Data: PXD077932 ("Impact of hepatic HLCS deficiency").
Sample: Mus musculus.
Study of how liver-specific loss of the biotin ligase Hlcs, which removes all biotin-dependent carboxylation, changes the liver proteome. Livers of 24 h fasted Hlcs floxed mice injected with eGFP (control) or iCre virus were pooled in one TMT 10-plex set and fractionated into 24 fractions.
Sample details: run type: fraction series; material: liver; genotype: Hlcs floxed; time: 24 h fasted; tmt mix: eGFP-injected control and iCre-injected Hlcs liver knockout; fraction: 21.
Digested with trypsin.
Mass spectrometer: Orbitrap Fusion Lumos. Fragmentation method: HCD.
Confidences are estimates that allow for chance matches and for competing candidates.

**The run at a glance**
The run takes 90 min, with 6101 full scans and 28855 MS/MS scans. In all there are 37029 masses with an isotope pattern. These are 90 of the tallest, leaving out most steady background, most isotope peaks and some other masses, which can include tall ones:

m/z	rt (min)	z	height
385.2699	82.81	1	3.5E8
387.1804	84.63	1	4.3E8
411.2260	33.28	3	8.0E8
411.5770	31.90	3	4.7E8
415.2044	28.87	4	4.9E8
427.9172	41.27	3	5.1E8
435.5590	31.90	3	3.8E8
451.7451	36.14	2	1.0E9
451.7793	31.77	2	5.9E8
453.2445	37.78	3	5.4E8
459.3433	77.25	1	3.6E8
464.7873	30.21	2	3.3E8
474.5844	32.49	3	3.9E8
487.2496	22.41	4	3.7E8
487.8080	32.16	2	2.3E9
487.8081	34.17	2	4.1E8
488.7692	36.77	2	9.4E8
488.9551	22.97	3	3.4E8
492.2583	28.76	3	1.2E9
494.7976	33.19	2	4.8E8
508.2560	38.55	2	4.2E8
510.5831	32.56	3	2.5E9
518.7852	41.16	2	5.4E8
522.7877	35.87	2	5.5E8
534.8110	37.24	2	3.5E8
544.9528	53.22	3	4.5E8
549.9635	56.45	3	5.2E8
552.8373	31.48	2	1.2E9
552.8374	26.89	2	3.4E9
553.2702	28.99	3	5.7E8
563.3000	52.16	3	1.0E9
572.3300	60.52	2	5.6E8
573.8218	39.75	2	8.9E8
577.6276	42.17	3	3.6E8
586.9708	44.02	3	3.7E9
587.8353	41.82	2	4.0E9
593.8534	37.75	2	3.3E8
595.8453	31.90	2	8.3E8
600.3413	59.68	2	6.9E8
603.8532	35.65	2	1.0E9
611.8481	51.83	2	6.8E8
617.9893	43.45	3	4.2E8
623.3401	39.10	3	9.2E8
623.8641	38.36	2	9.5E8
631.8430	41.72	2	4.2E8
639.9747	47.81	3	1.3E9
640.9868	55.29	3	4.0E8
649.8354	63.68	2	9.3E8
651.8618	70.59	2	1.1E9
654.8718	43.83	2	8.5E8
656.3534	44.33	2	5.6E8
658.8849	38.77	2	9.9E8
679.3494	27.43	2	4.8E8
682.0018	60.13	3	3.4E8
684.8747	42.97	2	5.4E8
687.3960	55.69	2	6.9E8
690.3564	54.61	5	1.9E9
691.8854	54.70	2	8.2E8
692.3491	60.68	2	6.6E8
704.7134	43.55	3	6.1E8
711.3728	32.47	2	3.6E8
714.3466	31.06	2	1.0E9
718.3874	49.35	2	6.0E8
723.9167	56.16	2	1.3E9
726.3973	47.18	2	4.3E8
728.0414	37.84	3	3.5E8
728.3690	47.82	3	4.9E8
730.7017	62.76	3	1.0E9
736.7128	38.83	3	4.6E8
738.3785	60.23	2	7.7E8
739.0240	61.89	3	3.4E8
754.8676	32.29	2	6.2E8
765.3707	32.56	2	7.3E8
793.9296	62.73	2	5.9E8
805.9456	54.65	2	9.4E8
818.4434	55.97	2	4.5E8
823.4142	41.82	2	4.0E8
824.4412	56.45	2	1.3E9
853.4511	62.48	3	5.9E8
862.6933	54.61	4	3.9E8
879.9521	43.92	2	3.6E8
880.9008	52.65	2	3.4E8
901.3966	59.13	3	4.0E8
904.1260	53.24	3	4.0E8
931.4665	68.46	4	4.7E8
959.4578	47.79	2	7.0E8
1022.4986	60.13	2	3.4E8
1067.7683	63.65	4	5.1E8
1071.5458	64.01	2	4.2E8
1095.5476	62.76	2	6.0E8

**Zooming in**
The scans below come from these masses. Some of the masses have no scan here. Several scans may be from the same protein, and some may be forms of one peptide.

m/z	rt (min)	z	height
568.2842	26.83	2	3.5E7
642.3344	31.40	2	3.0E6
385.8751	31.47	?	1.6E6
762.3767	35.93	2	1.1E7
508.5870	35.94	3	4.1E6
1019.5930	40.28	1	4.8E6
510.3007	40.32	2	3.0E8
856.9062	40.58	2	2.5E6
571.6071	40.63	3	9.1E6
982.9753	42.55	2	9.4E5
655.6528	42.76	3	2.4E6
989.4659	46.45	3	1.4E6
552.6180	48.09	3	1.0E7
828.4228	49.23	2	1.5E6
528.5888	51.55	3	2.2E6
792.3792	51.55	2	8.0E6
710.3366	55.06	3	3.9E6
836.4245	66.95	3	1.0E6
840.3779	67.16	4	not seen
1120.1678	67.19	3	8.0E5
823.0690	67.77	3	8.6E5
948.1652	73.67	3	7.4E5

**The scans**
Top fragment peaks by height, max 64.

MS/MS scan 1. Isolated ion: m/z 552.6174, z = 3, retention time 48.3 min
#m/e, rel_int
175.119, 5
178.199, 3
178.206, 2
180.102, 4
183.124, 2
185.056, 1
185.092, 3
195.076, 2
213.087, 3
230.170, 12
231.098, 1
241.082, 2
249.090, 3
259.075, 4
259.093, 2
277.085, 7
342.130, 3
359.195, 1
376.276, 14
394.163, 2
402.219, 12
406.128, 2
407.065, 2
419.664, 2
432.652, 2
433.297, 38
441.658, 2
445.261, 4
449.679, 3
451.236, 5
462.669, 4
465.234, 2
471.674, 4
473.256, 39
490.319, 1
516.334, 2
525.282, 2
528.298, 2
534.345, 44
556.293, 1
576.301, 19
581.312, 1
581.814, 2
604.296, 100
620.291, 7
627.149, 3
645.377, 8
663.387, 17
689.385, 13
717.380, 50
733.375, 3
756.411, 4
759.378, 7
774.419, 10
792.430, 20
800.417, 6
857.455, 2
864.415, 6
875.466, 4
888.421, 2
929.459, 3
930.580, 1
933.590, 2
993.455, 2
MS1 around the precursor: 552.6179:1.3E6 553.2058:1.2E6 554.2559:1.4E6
Interpreted peaks:
- 213.087: int. ET-H2O
- 230.170: intact tag
- 231.098: int. ET
- 241.082: int. EE-H2O
- 249.090: int. M(ox)E-CO
- 259.075: int. M(ox)E-H2O
- 259.093: int. EE
- 277.085: int. M(ox)E
- 376.276: y1
- 402.219: b2
- 406.128: int. M(ox)EE
- 433.297: y2
- 445.261: a3
- 473.256: b3
- 516.334: y3-H2O
- 534.345: y3
- 576.301: a4
- 604.296: b4
- 645.377: y4-H2O
- 663.387: y4
- 689.385: a5
- 717.380: b5
- 774.419: y5-H2O
- 792.430: y5
- 800.417: b6-CH4SO
- 864.415: b6
- 875.466: y6-CH4SO
- 929.459: b7-CH4SO
- 993.455: b7
Peptide: (tmt)-GDAMIM(ox)EETGK(tmt) - 0.99

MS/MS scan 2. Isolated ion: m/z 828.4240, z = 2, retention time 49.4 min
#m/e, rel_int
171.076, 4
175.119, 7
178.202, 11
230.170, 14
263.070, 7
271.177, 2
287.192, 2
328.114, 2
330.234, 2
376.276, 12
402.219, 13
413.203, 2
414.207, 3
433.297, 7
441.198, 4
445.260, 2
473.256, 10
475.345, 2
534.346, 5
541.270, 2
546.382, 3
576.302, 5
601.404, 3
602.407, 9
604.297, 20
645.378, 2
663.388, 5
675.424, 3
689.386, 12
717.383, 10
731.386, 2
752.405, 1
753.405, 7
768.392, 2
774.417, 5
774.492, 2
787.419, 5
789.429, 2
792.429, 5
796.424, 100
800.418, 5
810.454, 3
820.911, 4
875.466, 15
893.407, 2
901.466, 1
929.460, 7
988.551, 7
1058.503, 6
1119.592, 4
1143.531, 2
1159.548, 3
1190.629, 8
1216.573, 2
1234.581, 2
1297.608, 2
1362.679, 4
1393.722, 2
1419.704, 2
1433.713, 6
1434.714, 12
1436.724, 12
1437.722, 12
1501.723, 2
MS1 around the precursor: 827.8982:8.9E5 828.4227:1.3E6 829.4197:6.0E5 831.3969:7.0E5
Same neutral mass as scan 1, in a different charge state. Recurring here: that scan's b3, b4, b5, y1, y2, y3, y4 and y5.
Interpreted peaks:
- 230.170: intact tag
- 287.192: b1
- 376.276: y1
- 402.219: b2
- 433.297: y2
- 445.260: a3
- 473.256: b3
- 534.346: y3
- 576.302: a4
- 604.297: b4
- 645.378: y4-H2O
- 663.388: y4
- 689.386: a5
- 717.383: b5
- 774.417: y5-H2O
- 792.429: y5
- 796.424: precursor-CH4SO²⁺
- 800.418: b6-CH4SO
- 875.466: y6-CH4SO
- 929.460: b7-CH4SO
- 988.551: y7-CH4SO
- 1058.503: b8-CH4SO
- 1119.592: y8-CH4SO
- 1159.548: b9-CH4SO
- 1190.629: y9-CH4SO
- 1216.573: b10-CH4SO
Peptide: (tmt)-GDAMIM(ox)EETGK(tmt) - 0.99

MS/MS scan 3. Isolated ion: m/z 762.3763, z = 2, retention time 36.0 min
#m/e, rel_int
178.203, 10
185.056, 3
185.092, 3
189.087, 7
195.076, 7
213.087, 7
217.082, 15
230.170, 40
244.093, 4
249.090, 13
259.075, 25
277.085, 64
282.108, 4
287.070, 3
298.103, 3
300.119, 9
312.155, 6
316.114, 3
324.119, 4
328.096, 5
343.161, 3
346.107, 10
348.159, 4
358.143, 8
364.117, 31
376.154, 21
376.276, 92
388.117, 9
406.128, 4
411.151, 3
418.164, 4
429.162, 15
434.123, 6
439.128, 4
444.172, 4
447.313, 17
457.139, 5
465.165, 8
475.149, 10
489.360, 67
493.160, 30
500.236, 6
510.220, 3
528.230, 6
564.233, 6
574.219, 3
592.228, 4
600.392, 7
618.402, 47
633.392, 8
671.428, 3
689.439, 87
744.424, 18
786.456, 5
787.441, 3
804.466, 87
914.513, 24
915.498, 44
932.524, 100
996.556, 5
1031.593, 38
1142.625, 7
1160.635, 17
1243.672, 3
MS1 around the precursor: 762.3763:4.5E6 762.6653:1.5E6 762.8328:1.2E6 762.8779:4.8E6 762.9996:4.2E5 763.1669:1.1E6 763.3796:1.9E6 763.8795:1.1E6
Interpreted peaks:
- 189.087: a2
- 217.082: b2
- 230.170: intact tag
- 244.093: int. QD
- 249.090: int. EM(ox)-CO
- 259.075: int. EM(ox)-H2O
- 277.085: int. EM(ox)
- 298.103: int. DAE-H2O
- 300.119: b3-CH4SO
- 316.114: int. DAE
- 343.161: int. VQD
- 346.107: b3-H2O
- 358.143: int. M(ox)EV-H2O
- 364.117: b3
- 376.154: int. M(ox)EV
- 376.276: y1
- 388.117: int. EM(ox)E-H2O
- 406.128: int. EM(ox)E
- 429.162: b4-CH4SO
- 444.172: int. QDAE
- 465.165: a4
- 475.149: b4-H2O
- 489.360: y2
- 493.160: b4
- 528.230: b5-CH4SO
- 564.233: a5
- 574.219: b5-H2O
- 592.228: b5
- 600.392: y3-H2O
- 618.402: y3
- 671.428: y4-H2O
- 689.439: y4
- 786.456: y5-H2O
- 787.441: y5-NH3
- 804.466: y5
- 914.513: y6-H2O
- 915.498: y6-NH3
- 932.524: y6
- 1031.593: y7
- 1142.625: y8-H2O
- 1160.635: y8
- 1243.672: y9-CH4SO
Peptide: SEM(ox)EVQDAELK(tmt) - 0.99

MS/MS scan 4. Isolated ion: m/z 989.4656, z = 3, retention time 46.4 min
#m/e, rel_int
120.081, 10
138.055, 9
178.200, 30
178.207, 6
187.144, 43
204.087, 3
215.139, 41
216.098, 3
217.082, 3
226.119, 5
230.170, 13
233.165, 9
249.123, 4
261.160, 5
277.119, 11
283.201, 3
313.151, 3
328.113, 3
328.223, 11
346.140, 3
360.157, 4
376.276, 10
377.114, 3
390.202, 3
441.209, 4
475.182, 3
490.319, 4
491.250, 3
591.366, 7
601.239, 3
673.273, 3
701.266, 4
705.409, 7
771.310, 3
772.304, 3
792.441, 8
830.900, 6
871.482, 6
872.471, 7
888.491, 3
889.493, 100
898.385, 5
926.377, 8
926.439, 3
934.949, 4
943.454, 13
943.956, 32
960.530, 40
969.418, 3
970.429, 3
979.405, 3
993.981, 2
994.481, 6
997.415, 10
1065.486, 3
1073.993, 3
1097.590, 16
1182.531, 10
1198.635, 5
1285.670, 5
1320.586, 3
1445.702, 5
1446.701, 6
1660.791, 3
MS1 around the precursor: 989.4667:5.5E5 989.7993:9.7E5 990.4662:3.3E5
Interpreted peaks:
- 120.081: imm. F
- 187.144: a2
- 215.139: b2
- 216.098: int. QS
- 217.082: int. ES
- 226.119: int. PQ
- 230.170: intact tag
- 233.165: int. IF-CO
- 249.123: int. FE-CO
- 261.160: int. IF
- 277.119: int. FE
- 313.151: int. PQS
- 328.223: b3
- 376.276: y1
- 377.114: int. SEC(cam)
- 390.202: int. IFE
- 441.209: int. PQSQ
- 490.319: y2
- 591.366: y3
- 601.239: int. PQSQC(cam)
- 705.409: y4
- 792.441: y5
- 830.900: y13²⁺
- 871.482: y6-H2O
- 872.471: y6-NH3
- 889.493: y6
- 934.949: y15-NH3²⁺
- 943.454: y15²⁺
- 960.530: y7
- 993.981: y16²⁺
- 1065.486: y17-NH3²⁺
- 1073.993: y17²⁺
- 1097.590: y8
- 1198.635: y9
- 1285.670: y10
- 1445.702: y11
- 1446.701: y11 iso1
- 1660.791: y13
Peptide: TLIFESEC(cam)TPQSQC(cam)STHAPSNTNK(tmt) - 0.99

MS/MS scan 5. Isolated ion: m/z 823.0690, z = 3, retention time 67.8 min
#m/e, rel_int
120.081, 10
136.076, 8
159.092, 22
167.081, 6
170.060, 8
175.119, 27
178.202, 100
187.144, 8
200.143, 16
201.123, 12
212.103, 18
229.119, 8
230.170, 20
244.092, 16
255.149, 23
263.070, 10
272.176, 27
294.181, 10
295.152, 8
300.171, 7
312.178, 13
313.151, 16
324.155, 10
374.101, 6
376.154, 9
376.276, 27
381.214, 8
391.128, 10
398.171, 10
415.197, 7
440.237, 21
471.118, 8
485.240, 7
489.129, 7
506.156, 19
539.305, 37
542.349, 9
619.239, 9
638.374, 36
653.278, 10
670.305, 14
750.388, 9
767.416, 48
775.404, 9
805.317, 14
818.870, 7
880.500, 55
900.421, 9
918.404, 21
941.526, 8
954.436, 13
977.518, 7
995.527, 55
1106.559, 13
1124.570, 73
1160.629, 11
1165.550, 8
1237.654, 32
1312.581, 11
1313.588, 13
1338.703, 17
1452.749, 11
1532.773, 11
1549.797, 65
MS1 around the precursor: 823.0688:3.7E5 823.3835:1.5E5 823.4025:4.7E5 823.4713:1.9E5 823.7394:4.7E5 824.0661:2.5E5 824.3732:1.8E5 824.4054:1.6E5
Interpreted peaks:
- 159.092: imm. W
- 175.119: y1
- 201.123: int. LD-CO
- 212.103: int. PN
- 229.119: int. LD
- 244.092: int. DQ
- 263.070: int. M(ox)D
- 272.176: a2
- 295.152: y2-NH3
- 300.171: b2
- 312.178: y2
- 313.151: int. PNT
- 376.154: int. M(ox)DI
- 391.128: int. DQM(ox)
- 415.197: b3
- 440.237: y3
- 506.156: int. DQM(ox)D
- 539.305: y4
- 638.374: y5
- 670.305: int. PNTLED
- 750.388: y6-NH3
- 767.416: y6
- 775.404: y13²⁺
- 805.317: b6
- 880.500: y7
- 918.404: b7
- 977.518: y8-H2O
- 995.527: y8
- 1106.559: y9-H2O
- 1124.570: y9
- 1237.654: y10
- 1338.703: y11
- 1452.749: y12
- 1532.773: y13-NH3
- 1549.797: y13
Peptide: WLDQM(ox)DIPNTLEDLEVVQHR - 0.99

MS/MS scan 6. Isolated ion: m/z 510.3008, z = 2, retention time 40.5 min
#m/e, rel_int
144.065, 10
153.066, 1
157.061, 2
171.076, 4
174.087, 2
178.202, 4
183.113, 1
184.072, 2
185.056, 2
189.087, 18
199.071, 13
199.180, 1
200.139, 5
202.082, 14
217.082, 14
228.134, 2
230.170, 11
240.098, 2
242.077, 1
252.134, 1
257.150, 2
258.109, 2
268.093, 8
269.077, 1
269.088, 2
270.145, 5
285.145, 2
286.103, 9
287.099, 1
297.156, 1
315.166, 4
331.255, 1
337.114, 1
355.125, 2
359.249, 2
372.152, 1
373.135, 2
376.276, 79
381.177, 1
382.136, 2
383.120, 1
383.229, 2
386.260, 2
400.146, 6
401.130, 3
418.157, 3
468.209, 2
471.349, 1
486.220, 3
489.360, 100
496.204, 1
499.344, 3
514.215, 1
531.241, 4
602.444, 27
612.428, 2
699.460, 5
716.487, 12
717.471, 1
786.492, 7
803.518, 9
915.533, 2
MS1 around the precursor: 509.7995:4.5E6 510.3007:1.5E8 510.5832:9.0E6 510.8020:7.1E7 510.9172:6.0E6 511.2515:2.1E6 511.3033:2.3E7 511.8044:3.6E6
Interpreted peaks:
- 174.087: int. SN-CO
- 184.072: int. SN-H2O
- 189.087: a2
- 199.071: b2-H2O
- 200.139: int. NL-CO
- 202.082: int. SN
- 217.082: b2
- 228.134: int. NL
- 230.170: intact tag
- 286.103: b3-H2O
- 297.156: int. SNL-H2O
- 315.166: int. SNL
- 359.249: y1-NH3
- 376.276: y1
- 400.146: b4-H2O
- 401.130: b4-NH3
- 418.157: b4
- 471.349: y2-H2O
- 489.360: y2
- 514.215: b5-NH3
- 531.241: b5
- 602.444: y3
- 699.460: y4-NH3
- 716.487: y4
- 786.492: y5-NH3
- 803.518: y5
Peptide: DTSNLLK(tmt) - 0.99

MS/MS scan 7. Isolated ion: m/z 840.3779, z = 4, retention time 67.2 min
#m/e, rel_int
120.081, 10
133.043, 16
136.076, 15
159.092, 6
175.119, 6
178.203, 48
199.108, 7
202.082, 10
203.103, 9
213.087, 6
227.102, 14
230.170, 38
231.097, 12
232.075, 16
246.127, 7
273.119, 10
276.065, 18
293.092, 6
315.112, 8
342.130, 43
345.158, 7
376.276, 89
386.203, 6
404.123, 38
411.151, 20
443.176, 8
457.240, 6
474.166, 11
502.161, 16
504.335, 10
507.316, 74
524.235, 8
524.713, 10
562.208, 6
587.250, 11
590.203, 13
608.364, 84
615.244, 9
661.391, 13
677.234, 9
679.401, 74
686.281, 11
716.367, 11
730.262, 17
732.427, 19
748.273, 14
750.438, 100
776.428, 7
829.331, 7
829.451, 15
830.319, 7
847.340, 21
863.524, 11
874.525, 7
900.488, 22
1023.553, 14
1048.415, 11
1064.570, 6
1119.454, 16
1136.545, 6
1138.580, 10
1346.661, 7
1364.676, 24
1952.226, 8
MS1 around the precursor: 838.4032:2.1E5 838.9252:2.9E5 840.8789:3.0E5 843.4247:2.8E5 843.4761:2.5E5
Interpreted peaks:
- 133.043: a1
- 159.092: imm. W
- 199.108: int. TP
- 202.082: int. SGG
- 203.103: int. TE-CO
- 213.087: int. TE-H2O
- 227.102: int. PE
- 230.170: intact tag
- 231.097: int. TE
- 232.075: int. AC(cam)
- 273.119: int. SGGA
- 276.065: b2
- 342.130: int. PED
- 345.158: int. WSA
- 376.276: y1
- 404.123: b3
- 443.176: int. TPED
- 502.161: int. PEDC(cam)
- 507.316: y2
- 562.208: a4
- 590.203: b4
- 608.364: y3
- 615.244: int. PEDC(cam)I
- 661.391: y4-H2O
- 677.234: b5
- 679.401: y4
- 686.281: int. PEDC(cam)IA
- 730.262: b6-H2O
- 732.427: y5-H2O
- 748.273: b6
- 750.438: y5
- 829.331: b7-H2O
- 830.319: b7-NH3
- 847.340: b7
- 863.524: y6
- 1023.553: y7
- 1048.415: b10
- 1119.454: b11
- 1138.580: y8
- 1346.661: y10-H2O
- 1364.676: y10
Peptide: C(cam)DQWSAVSGGALAC(cam)ATEETPEDC(cam)IAATMK(tmt) - 0.99

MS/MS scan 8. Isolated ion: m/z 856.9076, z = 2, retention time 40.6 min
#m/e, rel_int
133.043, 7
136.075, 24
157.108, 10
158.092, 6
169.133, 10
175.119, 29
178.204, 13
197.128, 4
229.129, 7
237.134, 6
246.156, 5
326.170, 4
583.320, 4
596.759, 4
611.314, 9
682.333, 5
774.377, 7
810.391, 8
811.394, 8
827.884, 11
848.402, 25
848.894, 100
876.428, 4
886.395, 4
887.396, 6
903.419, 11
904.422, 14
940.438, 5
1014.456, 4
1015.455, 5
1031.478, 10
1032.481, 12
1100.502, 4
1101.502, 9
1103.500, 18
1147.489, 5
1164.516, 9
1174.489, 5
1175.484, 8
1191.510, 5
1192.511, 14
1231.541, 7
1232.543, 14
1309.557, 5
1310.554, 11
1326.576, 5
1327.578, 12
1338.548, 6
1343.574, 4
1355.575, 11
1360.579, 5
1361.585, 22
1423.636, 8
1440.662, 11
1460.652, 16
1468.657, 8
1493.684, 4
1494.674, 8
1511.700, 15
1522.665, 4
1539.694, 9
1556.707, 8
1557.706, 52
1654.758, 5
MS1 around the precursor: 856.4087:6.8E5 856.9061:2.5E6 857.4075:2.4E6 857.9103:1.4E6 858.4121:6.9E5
Interpreted peaks:
- 133.043: imm. C(cam)
- 136.075: imm. Y
- 157.108: y1-H2O
- 158.092: y1-NH3
- 175.119: y1
- 229.129: y2-NH3
- 237.134: b2-NH3
- 246.156: y2
- 326.170: int. PVE
- 583.320: a5
- 611.314: b5
- 682.333: y5
- 774.377: b6
- 810.391: y6
- 811.394: y6 iso1
- 886.395: b7-NH3
- 903.419: b7
- 1014.456: b8-NH3
- 1015.455: b8-NH3 iso1
- 1031.478: b8
- 1032.481: b8 iso1
- 1174.489: b9-NH3
- 1191.510: b9
- 1231.541: y9
- 1360.579: y10
- 1556.707: y12
Peptide: RPVEEYEQC(cam)YLAR - 0.99

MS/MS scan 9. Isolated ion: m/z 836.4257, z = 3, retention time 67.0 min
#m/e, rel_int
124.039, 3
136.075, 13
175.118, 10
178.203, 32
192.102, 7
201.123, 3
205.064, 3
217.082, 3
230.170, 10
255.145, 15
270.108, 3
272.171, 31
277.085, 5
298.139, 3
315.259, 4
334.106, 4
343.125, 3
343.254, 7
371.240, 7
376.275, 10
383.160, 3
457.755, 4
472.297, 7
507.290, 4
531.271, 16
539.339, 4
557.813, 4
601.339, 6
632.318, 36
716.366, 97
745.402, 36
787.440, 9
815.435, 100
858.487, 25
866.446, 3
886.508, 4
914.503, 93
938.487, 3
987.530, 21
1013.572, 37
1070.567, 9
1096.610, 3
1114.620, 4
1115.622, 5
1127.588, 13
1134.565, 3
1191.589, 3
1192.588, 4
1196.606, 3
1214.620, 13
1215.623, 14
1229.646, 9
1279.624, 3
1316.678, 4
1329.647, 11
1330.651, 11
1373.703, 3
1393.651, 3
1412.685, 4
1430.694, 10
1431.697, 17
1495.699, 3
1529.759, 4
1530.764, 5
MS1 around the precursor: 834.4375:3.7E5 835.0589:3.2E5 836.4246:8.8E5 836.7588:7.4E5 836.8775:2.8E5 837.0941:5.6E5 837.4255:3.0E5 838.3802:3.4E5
Interpreted peaks:
- 175.118: y1
- 201.123: int. VT
- 205.064: int. GM(ox)
- 217.082: int. TD
- 230.170: intact tag
- 255.145: y2-NH3
- 272.171: y2
- 277.085: int. M(ox)E
- 315.259: a1
- 334.106: int. GM(ox)E
- 343.254: b1
- 371.240: y3
- 472.297: b2
- 531.271: y4
- 601.339: b3
- 632.318: y5
- 716.366: b4
- 745.402: y6
- 787.440: a5
- 815.435: b5
- 858.487: y7
- 886.508: a6
- 914.503: b6
- 987.530: y8
- 1013.572: b7
- 1070.567: y9-CH4SO
- 1096.610: b8-H2O
- 1114.620: b8
- 1115.622: b8 iso1
- 1127.588: y10-CH4SO
- 1134.565: y9
- 1191.589: y10
- 1192.588: y10 iso1
- 1214.620: y11-CH4SO
- 1215.623: y11-CH4SO iso1
- 1229.646: b9
- 1316.678: b10
- 1329.647: y12-CH4SO
- 1330.651: y12-CH4SO iso1
- 1373.703: b11
- 1393.651: y12
- 1430.694: y13-CH4SO
- 1431.697: y13-CH4SO iso1
- 1529.759: y14-CH4SO
- 1530.764: y14-CH4SO iso1
Peptide: (tmt)-IEEDVVVTDSGM(ox)ELLTC(cam)VPR - 0.99

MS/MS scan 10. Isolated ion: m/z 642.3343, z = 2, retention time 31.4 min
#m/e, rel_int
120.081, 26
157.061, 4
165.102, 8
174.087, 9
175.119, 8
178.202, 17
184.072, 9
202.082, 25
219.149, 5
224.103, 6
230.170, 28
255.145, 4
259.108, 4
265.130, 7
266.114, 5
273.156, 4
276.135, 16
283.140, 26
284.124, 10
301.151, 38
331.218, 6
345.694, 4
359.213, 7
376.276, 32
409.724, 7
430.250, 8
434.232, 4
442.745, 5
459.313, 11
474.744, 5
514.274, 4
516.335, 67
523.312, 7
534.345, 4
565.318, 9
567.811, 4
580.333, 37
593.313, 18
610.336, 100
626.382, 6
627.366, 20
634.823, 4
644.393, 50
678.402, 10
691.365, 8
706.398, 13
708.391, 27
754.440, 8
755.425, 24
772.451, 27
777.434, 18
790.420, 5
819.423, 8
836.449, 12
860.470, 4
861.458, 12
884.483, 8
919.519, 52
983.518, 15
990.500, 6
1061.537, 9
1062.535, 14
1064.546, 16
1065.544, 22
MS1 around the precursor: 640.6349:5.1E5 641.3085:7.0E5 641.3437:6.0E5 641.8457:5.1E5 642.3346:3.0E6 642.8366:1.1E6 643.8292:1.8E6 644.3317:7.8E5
Interpreted peaks:
- 175.119: y1
- 230.170: intact tag
- 331.218: a1
- 359.213: b1
- 430.250: b2
- 514.274: y5-CH4SO
- 565.318: a3
- 593.313: b3
- 610.336: precursor-CH4SO²⁺
- 678.402: a4
- 706.398: b4
- 777.434: b5
- 790.420: y7-CH4SO
- 860.470: b6-CH4SO
- 861.458: y8-CH4SO
Peptide: (tmt)-EAYIAM(ox)GQR - 0.90

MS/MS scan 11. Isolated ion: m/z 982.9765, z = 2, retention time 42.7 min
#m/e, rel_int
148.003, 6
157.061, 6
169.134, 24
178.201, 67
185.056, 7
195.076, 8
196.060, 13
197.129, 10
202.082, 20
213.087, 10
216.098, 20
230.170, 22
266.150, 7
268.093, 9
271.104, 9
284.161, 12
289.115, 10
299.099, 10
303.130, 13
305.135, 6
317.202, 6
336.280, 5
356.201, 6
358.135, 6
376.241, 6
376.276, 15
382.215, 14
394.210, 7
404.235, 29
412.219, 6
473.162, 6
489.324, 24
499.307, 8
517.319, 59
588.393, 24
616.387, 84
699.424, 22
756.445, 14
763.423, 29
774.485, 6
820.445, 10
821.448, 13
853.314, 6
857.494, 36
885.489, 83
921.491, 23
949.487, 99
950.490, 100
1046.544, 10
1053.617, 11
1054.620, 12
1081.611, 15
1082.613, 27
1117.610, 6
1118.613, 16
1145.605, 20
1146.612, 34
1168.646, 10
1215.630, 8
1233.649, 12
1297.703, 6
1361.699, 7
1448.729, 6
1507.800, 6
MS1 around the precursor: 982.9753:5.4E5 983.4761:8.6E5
Interpreted peaks:
- 213.087: y2-NH3
- 230.170: intact tag
- 266.150: int. PVS-H2O
- 271.104: int. SSN-H2O
- 284.161: int. PVS
- 289.115: int. SSN
- 303.130: int. SQS
- 317.202: b1
- 376.241: a2
- 404.235: b2
- 412.219: int. PVSQ
- 489.324: a3
- 499.307: b3-H2O
- 517.319: b3
- 588.393: a4
- 616.387: b4
- 699.424: b5-CH4SO
- 756.445: b6-CH4SO
- 763.423: b5
- 820.445: b6
- 885.489: b7-CH4SO
- 921.491: a7
- 949.487: b7
- 950.490: b7 iso1
- 1046.544: b8
- 1081.611: b9-CH4SO
- 1117.610: a9
- 1145.605: b9
- 1168.646: b10-CH4SO
Peptide: (tmt)-SSIVM(ox)GEPVSQSSNSNP - 0.99

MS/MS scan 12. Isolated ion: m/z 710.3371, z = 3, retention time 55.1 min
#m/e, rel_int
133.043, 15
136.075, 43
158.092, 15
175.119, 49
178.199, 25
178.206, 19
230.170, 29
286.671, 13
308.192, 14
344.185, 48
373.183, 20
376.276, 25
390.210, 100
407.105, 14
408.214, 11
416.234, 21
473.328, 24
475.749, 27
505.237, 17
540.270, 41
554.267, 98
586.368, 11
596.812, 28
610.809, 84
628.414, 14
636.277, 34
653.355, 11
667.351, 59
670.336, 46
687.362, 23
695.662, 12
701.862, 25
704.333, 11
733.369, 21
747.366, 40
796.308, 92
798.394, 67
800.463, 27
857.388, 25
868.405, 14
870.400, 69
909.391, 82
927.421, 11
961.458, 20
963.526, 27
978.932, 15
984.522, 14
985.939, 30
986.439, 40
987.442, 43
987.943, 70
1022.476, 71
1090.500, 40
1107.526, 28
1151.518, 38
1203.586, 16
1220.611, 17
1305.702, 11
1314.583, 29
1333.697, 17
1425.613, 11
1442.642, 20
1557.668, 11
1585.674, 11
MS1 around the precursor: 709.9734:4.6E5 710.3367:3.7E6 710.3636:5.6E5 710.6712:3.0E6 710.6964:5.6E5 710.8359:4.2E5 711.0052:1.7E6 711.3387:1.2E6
Interpreted peaks:
- 133.043: imm. C(cam)
- 136.075: imm. Y
- 158.092: y1-NH3
- 175.119: y1
- 230.170: intact tag
- 286.671: b3²⁺
- 344.185: b4²⁺
- 373.183: y3-NH3
- 390.210: y3
- 407.105: int. C(cam)MD
- 408.214: b5²⁺
- 416.234: b2
- 505.237: y4
- 554.267: b7²⁺
- 610.809: b8²⁺
- 636.277: y5
- 667.351: b9²⁺
- 670.336: b4-NH3
- 687.362: b4
- 704.333: precursor-H2O³⁺
- 747.366: b10²⁺
- 796.308: y6
- 798.394: b5-NH3
- 857.388: y13²⁺
- 870.400: b12²⁺
- 909.391: y7
- 927.421: b13²⁺
- 961.458: b6-NH3
- 1022.476: y8
- 1090.500: b7-NH3
- 1107.526: b7
- 1151.518: y9
- 1203.586: b8-NH3
- 1220.611: b8
- 1305.702: a9
- 1314.583: y10
- 1333.697: b9
- 1425.613: y11-NH3
- 1442.642: y11
- 1557.668: y12
Peptide: (tmt)-ADRDQYELLC(cam)MDNTR - 0.99

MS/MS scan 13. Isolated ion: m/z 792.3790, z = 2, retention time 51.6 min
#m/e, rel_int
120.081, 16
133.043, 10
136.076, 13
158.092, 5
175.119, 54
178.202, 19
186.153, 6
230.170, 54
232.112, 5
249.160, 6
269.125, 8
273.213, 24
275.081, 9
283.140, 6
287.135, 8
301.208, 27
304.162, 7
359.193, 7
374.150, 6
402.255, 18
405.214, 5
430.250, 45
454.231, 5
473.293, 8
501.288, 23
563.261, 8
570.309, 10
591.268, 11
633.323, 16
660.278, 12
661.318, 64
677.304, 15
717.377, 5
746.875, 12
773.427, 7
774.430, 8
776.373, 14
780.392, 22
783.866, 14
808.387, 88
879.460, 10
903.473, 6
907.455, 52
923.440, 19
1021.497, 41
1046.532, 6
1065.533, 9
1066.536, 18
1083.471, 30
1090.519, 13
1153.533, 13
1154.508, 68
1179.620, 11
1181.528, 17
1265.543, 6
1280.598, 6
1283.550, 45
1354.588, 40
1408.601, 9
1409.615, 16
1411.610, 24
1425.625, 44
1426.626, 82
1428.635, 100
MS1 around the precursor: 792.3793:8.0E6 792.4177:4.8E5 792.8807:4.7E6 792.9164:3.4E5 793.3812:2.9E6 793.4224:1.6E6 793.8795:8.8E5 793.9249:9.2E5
Interpreted peaks:
- 120.081: imm. F
- 133.043: imm. C(cam)
- 158.092: y1-NH3
- 175.119: y1
- 230.170: intact tag
- 273.213: a1
- 275.081: int. NC(cam)
- 287.135: y2-NH3
- 301.208: b1
- 304.162: y2
- 374.150: int. VNC(cam)
- 402.255: a2
- 430.250: b2
- 473.293: a3
- 501.288: b3
- 563.261: y4
- 633.323: a4
- 660.278: y5-NH3
- 661.318: b4
- 677.304: y5
- 776.373: y6
- 780.392: a5
- 783.866: precursor-NH3²⁺
- 808.387: b5
- 879.460: a6
- 907.455: b6
- 923.440: y7
- 1021.497: b7
- 1083.471: y8
- 1153.533: a8
- 1154.508: y9
- 1181.528: b8
- 1265.543: y10-H2O
- 1280.598: b9
- 1283.550: y10
Peptide: (tmt)-AEAC(cam)FVNC(cam)VER - 0.99

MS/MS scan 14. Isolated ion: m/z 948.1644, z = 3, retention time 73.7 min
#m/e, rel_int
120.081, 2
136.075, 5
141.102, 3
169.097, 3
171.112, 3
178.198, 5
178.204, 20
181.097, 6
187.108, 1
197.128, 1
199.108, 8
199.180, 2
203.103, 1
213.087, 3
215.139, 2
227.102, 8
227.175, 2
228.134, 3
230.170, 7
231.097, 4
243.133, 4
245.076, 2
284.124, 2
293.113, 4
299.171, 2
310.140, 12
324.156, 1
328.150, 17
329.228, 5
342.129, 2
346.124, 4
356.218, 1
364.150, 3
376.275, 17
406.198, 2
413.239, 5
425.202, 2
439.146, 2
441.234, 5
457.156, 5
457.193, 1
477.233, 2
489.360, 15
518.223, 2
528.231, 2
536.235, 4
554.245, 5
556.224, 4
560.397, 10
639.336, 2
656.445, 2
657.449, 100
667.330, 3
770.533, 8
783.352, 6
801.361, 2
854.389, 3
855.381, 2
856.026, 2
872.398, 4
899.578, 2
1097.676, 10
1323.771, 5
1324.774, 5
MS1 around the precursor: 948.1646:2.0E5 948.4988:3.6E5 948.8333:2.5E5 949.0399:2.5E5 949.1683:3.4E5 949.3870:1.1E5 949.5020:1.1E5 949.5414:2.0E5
Interpreted peaks:
- 136.075: imm. Y
- 141.102: int. PA-CO
- 169.097: int. PA
- 171.112: int. PT-CO
- 181.097: int. PT-H2O
- 199.108: int. PT
- 199.180: int. IL-CO
- 203.103: a2
- 213.087: b2-H2O
- 215.139: int. EI-CO
- 227.102: int. EP
- 227.175: int. IL
- 228.134: int. NL
- 230.170: intact tag
- 231.097: b2
- 243.133: int. EI
- 245.076: int. ED
- 293.113: int. YE
- 299.171: int. NLA
- 310.140: int. EPT-H2O
- 324.156: int. PEP
- 328.150: int. EPT
- 329.228: y4²⁺
- 342.129: b3-H2O
- 346.124: int. TED
- 356.218: int. EIL
- 364.150: int. AYE
- 376.275: y1
- 406.198: int. YEI
- 425.202: int. PEPT
- 441.234: int. PTEI
- 457.156: b4-H2O
- 457.193: int. EPTE
- 477.233: int. LAYE
- 489.360: y2
- 554.245: int. PEPTE
- 556.224: b5-H2O
- 560.397: y3
- 657.449: y4
- 667.330: int. PEPTEI
- 770.533: y5
- 783.352: b7-H2O
- 801.361: b7
- 854.389: b8-H2O
- 872.398: b8
- 899.578: y6
- 1097.676: y8
- 1323.771: y10
- 1324.774: y10 iso1
Peptide: ETEDVNLAYEILEPEPTEIPALK(tmt) - 0.99

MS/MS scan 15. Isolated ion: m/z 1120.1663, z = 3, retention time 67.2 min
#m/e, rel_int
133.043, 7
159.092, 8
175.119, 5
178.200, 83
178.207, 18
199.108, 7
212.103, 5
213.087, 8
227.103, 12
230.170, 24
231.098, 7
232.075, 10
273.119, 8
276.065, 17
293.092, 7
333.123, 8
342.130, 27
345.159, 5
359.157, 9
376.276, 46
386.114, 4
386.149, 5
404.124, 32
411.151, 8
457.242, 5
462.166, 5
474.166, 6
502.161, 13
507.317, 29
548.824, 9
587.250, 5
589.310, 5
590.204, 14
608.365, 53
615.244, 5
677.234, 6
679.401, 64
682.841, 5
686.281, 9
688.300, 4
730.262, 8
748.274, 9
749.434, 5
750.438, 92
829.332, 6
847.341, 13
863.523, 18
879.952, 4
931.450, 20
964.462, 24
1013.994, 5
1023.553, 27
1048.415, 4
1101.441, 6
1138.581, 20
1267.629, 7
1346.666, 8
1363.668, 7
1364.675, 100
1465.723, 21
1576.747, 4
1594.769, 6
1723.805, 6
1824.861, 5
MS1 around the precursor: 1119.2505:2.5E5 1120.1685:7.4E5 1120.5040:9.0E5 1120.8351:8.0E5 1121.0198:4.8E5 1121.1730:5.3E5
The same neutral mass as scan 7, at another charge and at about the same time. Recurring here: scan 7's y2, y3, y4, y5, y6, y7, y8 and y10.
Interpreted peaks:
- 133.043: a1
- 159.092: imm. W
- 199.108: int. TP
- 213.087: int. TE-H2O
- 227.103: int. PE
- 230.170: intact tag
- 231.098: int. TE
- 232.075: int. AC(cam)
- 273.119: int. SGGA
- 276.065: b2
- 333.123: int. C(cam)AT
- 342.130: int. PED
- 345.159: int. LAC(cam)
- 376.276: y1
- 386.114: b3-H2O
- 404.124: b3
- 462.166: int. C(cam)ATE
- 502.161: int. PEDC(cam)
- 507.317: y2
- 590.204: b4
- 608.365: y3
- 615.244: int. PEDC(cam)I
- 677.234: b5
- 679.401: y4
- 682.841: y10²⁺
- 686.281: int. PEDC(cam)IA
- 730.262: b6-H2O
- 748.274: b6
- 750.438: y5
- 829.332: b7-H2O
- 847.341: b7
- 863.523: y6
- 1023.553: y7
- 1048.415: b10
- 1101.441: b11-H2O
- 1138.581: y8
- 1267.629: y9
- 1346.666: y10-H2O
- 1364.675: y10
- 1465.723: y11
- 1576.747: y12-H2O
- 1594.769: y12
- 1723.805: y13
- 1824.861: y14
Peptide: C(cam)DQWSAVSGGALAC(cam)ATEETPEDC(cam)IAATMK(tmt) - 0.99

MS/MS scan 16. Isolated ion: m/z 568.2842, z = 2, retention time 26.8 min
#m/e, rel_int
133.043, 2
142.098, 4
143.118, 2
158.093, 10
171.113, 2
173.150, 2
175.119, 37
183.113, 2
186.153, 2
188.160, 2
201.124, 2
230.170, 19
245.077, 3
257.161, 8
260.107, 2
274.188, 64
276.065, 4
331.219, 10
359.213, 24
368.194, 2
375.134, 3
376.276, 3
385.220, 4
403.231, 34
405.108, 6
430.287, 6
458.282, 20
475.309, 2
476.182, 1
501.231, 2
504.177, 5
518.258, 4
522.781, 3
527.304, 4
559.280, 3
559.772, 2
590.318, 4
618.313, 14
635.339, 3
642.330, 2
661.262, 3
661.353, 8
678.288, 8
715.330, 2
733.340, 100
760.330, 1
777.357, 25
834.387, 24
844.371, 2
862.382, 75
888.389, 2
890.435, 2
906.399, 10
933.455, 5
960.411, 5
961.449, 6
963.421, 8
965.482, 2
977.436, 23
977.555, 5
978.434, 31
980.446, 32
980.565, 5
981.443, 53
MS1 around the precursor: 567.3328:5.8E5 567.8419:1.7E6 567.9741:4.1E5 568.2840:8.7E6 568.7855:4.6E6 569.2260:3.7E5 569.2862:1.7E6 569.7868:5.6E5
Interpreted peaks:
- 133.043: imm. C(cam)
- 158.093: y1-NH3
- 175.119: y1
- 230.170: intact tag
- 245.077: int. DE
- 257.161: y2-NH3
- 260.107: int. VC(cam)
- 274.188: y2
- 276.065: int. C(cam)D
- 331.219: a1
- 359.213: b1
- 375.134: int. VC(cam)D
- 385.220: y3-H2O
- 403.231: y3
- 405.108: int. C(cam)DE
- 430.287: a2
- 458.282: b2
- 501.231: y4-NH3
- 504.177: int. VC(cam)DE
- 518.258: y4
- 559.280: precursor-H2O²⁺
- 559.772: precursor-NH3²⁺
- 590.318: a3
- 618.313: b3
- 661.262: y5-NH3
- 678.288: y5
- 715.330: b4-H2O
- 733.340: b4
- 760.330: y6-NH3
- 777.357: y6
- 834.387: a5
- 844.371: b5-H2O
- 862.382: b5
- 933.455: a6
- 961.449: b6
Peptide: (tmt)-EVC(cam)DEVR - 0.99

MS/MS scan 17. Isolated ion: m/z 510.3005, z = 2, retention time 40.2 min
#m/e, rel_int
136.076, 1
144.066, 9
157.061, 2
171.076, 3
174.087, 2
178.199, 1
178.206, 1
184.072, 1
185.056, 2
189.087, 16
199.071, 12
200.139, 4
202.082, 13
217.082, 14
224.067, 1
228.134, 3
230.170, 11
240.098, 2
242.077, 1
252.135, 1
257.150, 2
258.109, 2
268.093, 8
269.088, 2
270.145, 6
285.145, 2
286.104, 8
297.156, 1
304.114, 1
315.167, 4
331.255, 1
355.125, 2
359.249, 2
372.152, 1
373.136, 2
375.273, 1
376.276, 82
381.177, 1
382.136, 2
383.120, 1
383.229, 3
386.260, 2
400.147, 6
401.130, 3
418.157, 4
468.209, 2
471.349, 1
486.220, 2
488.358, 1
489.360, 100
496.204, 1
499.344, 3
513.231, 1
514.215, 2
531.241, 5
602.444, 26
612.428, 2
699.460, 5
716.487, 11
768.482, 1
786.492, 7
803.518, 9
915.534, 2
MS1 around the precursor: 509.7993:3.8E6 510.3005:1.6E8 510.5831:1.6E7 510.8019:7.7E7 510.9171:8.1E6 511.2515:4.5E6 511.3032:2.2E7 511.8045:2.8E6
Same precursor as scan 6 and at about the same time. The peaks in common include scan 6's b2, b4, b5, y1, y2, y3, y4 and y5.
Interpreted peaks:
- 174.087: int. SN-CO
- 184.072: int. SN-H2O
- 189.087: a2
- 199.071: b2-H2O
- 200.139: int. NL-CO
- 202.082: int. SN
- 217.082: b2
- 228.134: int. NL
- 230.170: intact tag
- 286.104: b3-H2O
- 297.156: int. SNL-H2O
- 304.114: b3
- 315.167: int. SNL
- 359.249: y1-NH3
- 376.276: y1
- 400.147: b4-H2O
- 401.130: b4-NH3
- 418.157: b4
- 471.349: y2-H2O
- 489.360: y2
- 513.231: b5-H2O
- 514.215: b5-NH3
- 531.241: b5
- 602.444: y3
- 699.460: y4-NH3
- 716.487: y4
- 786.492: y5-NH3
- 803.518: y5
Peptide: DTSNLLK(tmt) - 0.98

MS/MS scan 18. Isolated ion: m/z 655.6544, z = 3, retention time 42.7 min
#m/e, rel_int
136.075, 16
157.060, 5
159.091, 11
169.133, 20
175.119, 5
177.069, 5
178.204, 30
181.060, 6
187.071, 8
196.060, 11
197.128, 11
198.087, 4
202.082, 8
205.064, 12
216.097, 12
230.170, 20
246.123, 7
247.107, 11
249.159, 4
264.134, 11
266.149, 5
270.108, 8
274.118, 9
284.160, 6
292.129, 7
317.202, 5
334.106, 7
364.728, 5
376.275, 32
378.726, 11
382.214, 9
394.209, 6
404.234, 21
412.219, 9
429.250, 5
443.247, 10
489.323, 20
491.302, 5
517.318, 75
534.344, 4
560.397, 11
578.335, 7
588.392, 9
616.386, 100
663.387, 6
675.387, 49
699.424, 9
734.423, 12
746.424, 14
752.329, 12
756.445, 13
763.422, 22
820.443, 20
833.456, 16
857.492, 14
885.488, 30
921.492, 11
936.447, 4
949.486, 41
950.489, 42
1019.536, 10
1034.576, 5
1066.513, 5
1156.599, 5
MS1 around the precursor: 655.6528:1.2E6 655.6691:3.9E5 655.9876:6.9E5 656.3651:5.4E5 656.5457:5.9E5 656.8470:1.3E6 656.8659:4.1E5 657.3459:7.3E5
The same neutral mass as scan 11, in a different charge state and at about the same time. Shared peaks include that scan's b1, b2, b3, b4, b5, b6 and b7.
Interpreted peaks:
- 230.170: intact tag
- 266.149: int. PVS-H2O
- 284.160: int. PVS
- 317.202: b1
- 334.106: int. M(ox)GE
- 404.234: b2
- 412.219: int. PVSQ
- 489.323: a3
- 517.318: b3
- 588.392: a4
- 616.386: b4
- 699.424: b5-CH4SO
- 756.445: b6-CH4SO
- 763.422: b5
- 820.443: b6
- 885.488: b7-CH4SO
- 921.492: a7
- 949.486: b7
- 950.489: b7 iso1
Peptide: (tmt)-SSIVM(ox)GEPVSQSSNSNP - 0.90

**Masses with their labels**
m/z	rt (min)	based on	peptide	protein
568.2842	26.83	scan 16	(tmt)-EVC(cam)DEVR	Shmt2
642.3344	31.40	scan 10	(tmt)-EAYIAM(ox)GQR	Gtf2e1
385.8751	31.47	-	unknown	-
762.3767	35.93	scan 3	SEM(ox)EVQDAELK(tmt)	Pa2g4
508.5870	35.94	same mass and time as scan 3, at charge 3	SEM(ox)EVQDAELK(tmt)	Pa2g4
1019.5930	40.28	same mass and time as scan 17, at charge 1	DTSNLLK(tmt)	Csad
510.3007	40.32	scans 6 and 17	DTSNLLK(tmt)	Csad
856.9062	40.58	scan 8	RPVEEYEQC(cam)YLAR	Inhca
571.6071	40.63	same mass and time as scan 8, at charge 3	RPVEEYEQC(cam)YLAR	Inhca
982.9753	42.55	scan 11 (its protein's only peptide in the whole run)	(tmt)-SSIVM(ox)GEPVSQSSNSNP	Pnpt1 (rests on one peptide)
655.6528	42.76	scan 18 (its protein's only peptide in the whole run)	(tmt)-SSIVM(ox)GEPVSQSSNSNP	Pnpt1 (rests on one peptide)
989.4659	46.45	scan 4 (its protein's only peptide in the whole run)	TLIFESEC(cam)TPQSQC(cam)STHAPSNTNK(tmt)	Trmt1l (rests on one peptide)
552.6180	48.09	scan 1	(tmt)-GDAMIM(ox)EETGK(tmt)	Pa2g4
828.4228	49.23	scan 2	(tmt)-GDAMIM(ox)EETGK(tmt)	Pa2g4
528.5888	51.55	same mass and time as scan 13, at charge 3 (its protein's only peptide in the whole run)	(tmt)-AEAC(cam)FVNC(cam)VER	Timm8a1 (rests on one peptide)
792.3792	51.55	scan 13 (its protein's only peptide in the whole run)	(tmt)-AEAC(cam)FVNC(cam)VER	Timm8a1 (rests on one peptide)
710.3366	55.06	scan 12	(tmt)-ADRDQYELLC(cam)MDNTR	Inhca
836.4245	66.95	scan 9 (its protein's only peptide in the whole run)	(tmt)-IEEDVVVTDSGM(ox)ELLTC(cam)VPR	Pepd (rests on one peptide)
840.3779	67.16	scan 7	C(cam)DQWSAVSGGALAC(cam)ATEETPEDC(cam)IAATMK(tmt)	Inhca
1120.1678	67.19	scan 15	C(cam)DQWSAVSGGALAC(cam)ATEETPEDC(cam)IAATMK(tmt)	Inhca
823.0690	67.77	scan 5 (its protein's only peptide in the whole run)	WLDQM(ox)DIPNTLEDLEVVQHR	Sptb (rests on one peptide)
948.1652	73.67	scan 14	ETEDVNLAYEILEPEPTEIPALK(tmt)	Gtf2e1

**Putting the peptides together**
- Scans 1, 2 and 3: 2 peptides of Proliferation-associated protein 2G4 (Pa2g4, P50580). These scans cover residues 52-62 and 345-355 of its 394 residues.
- Scans 7, 8, 12 and 15: 3 peptides of Inhibitor of carbonic anhydrase (Inhca, Q9DBD0). These scans cover residues 237-264 and 368-396 of its 700 residues.
- Scans 10 and 14: 2 peptides of General transcription factor IIE subunit 1 (Gtf2e1, Q9D0D5). These scans cover residues 193-215 and 425-433 of its 440 residues.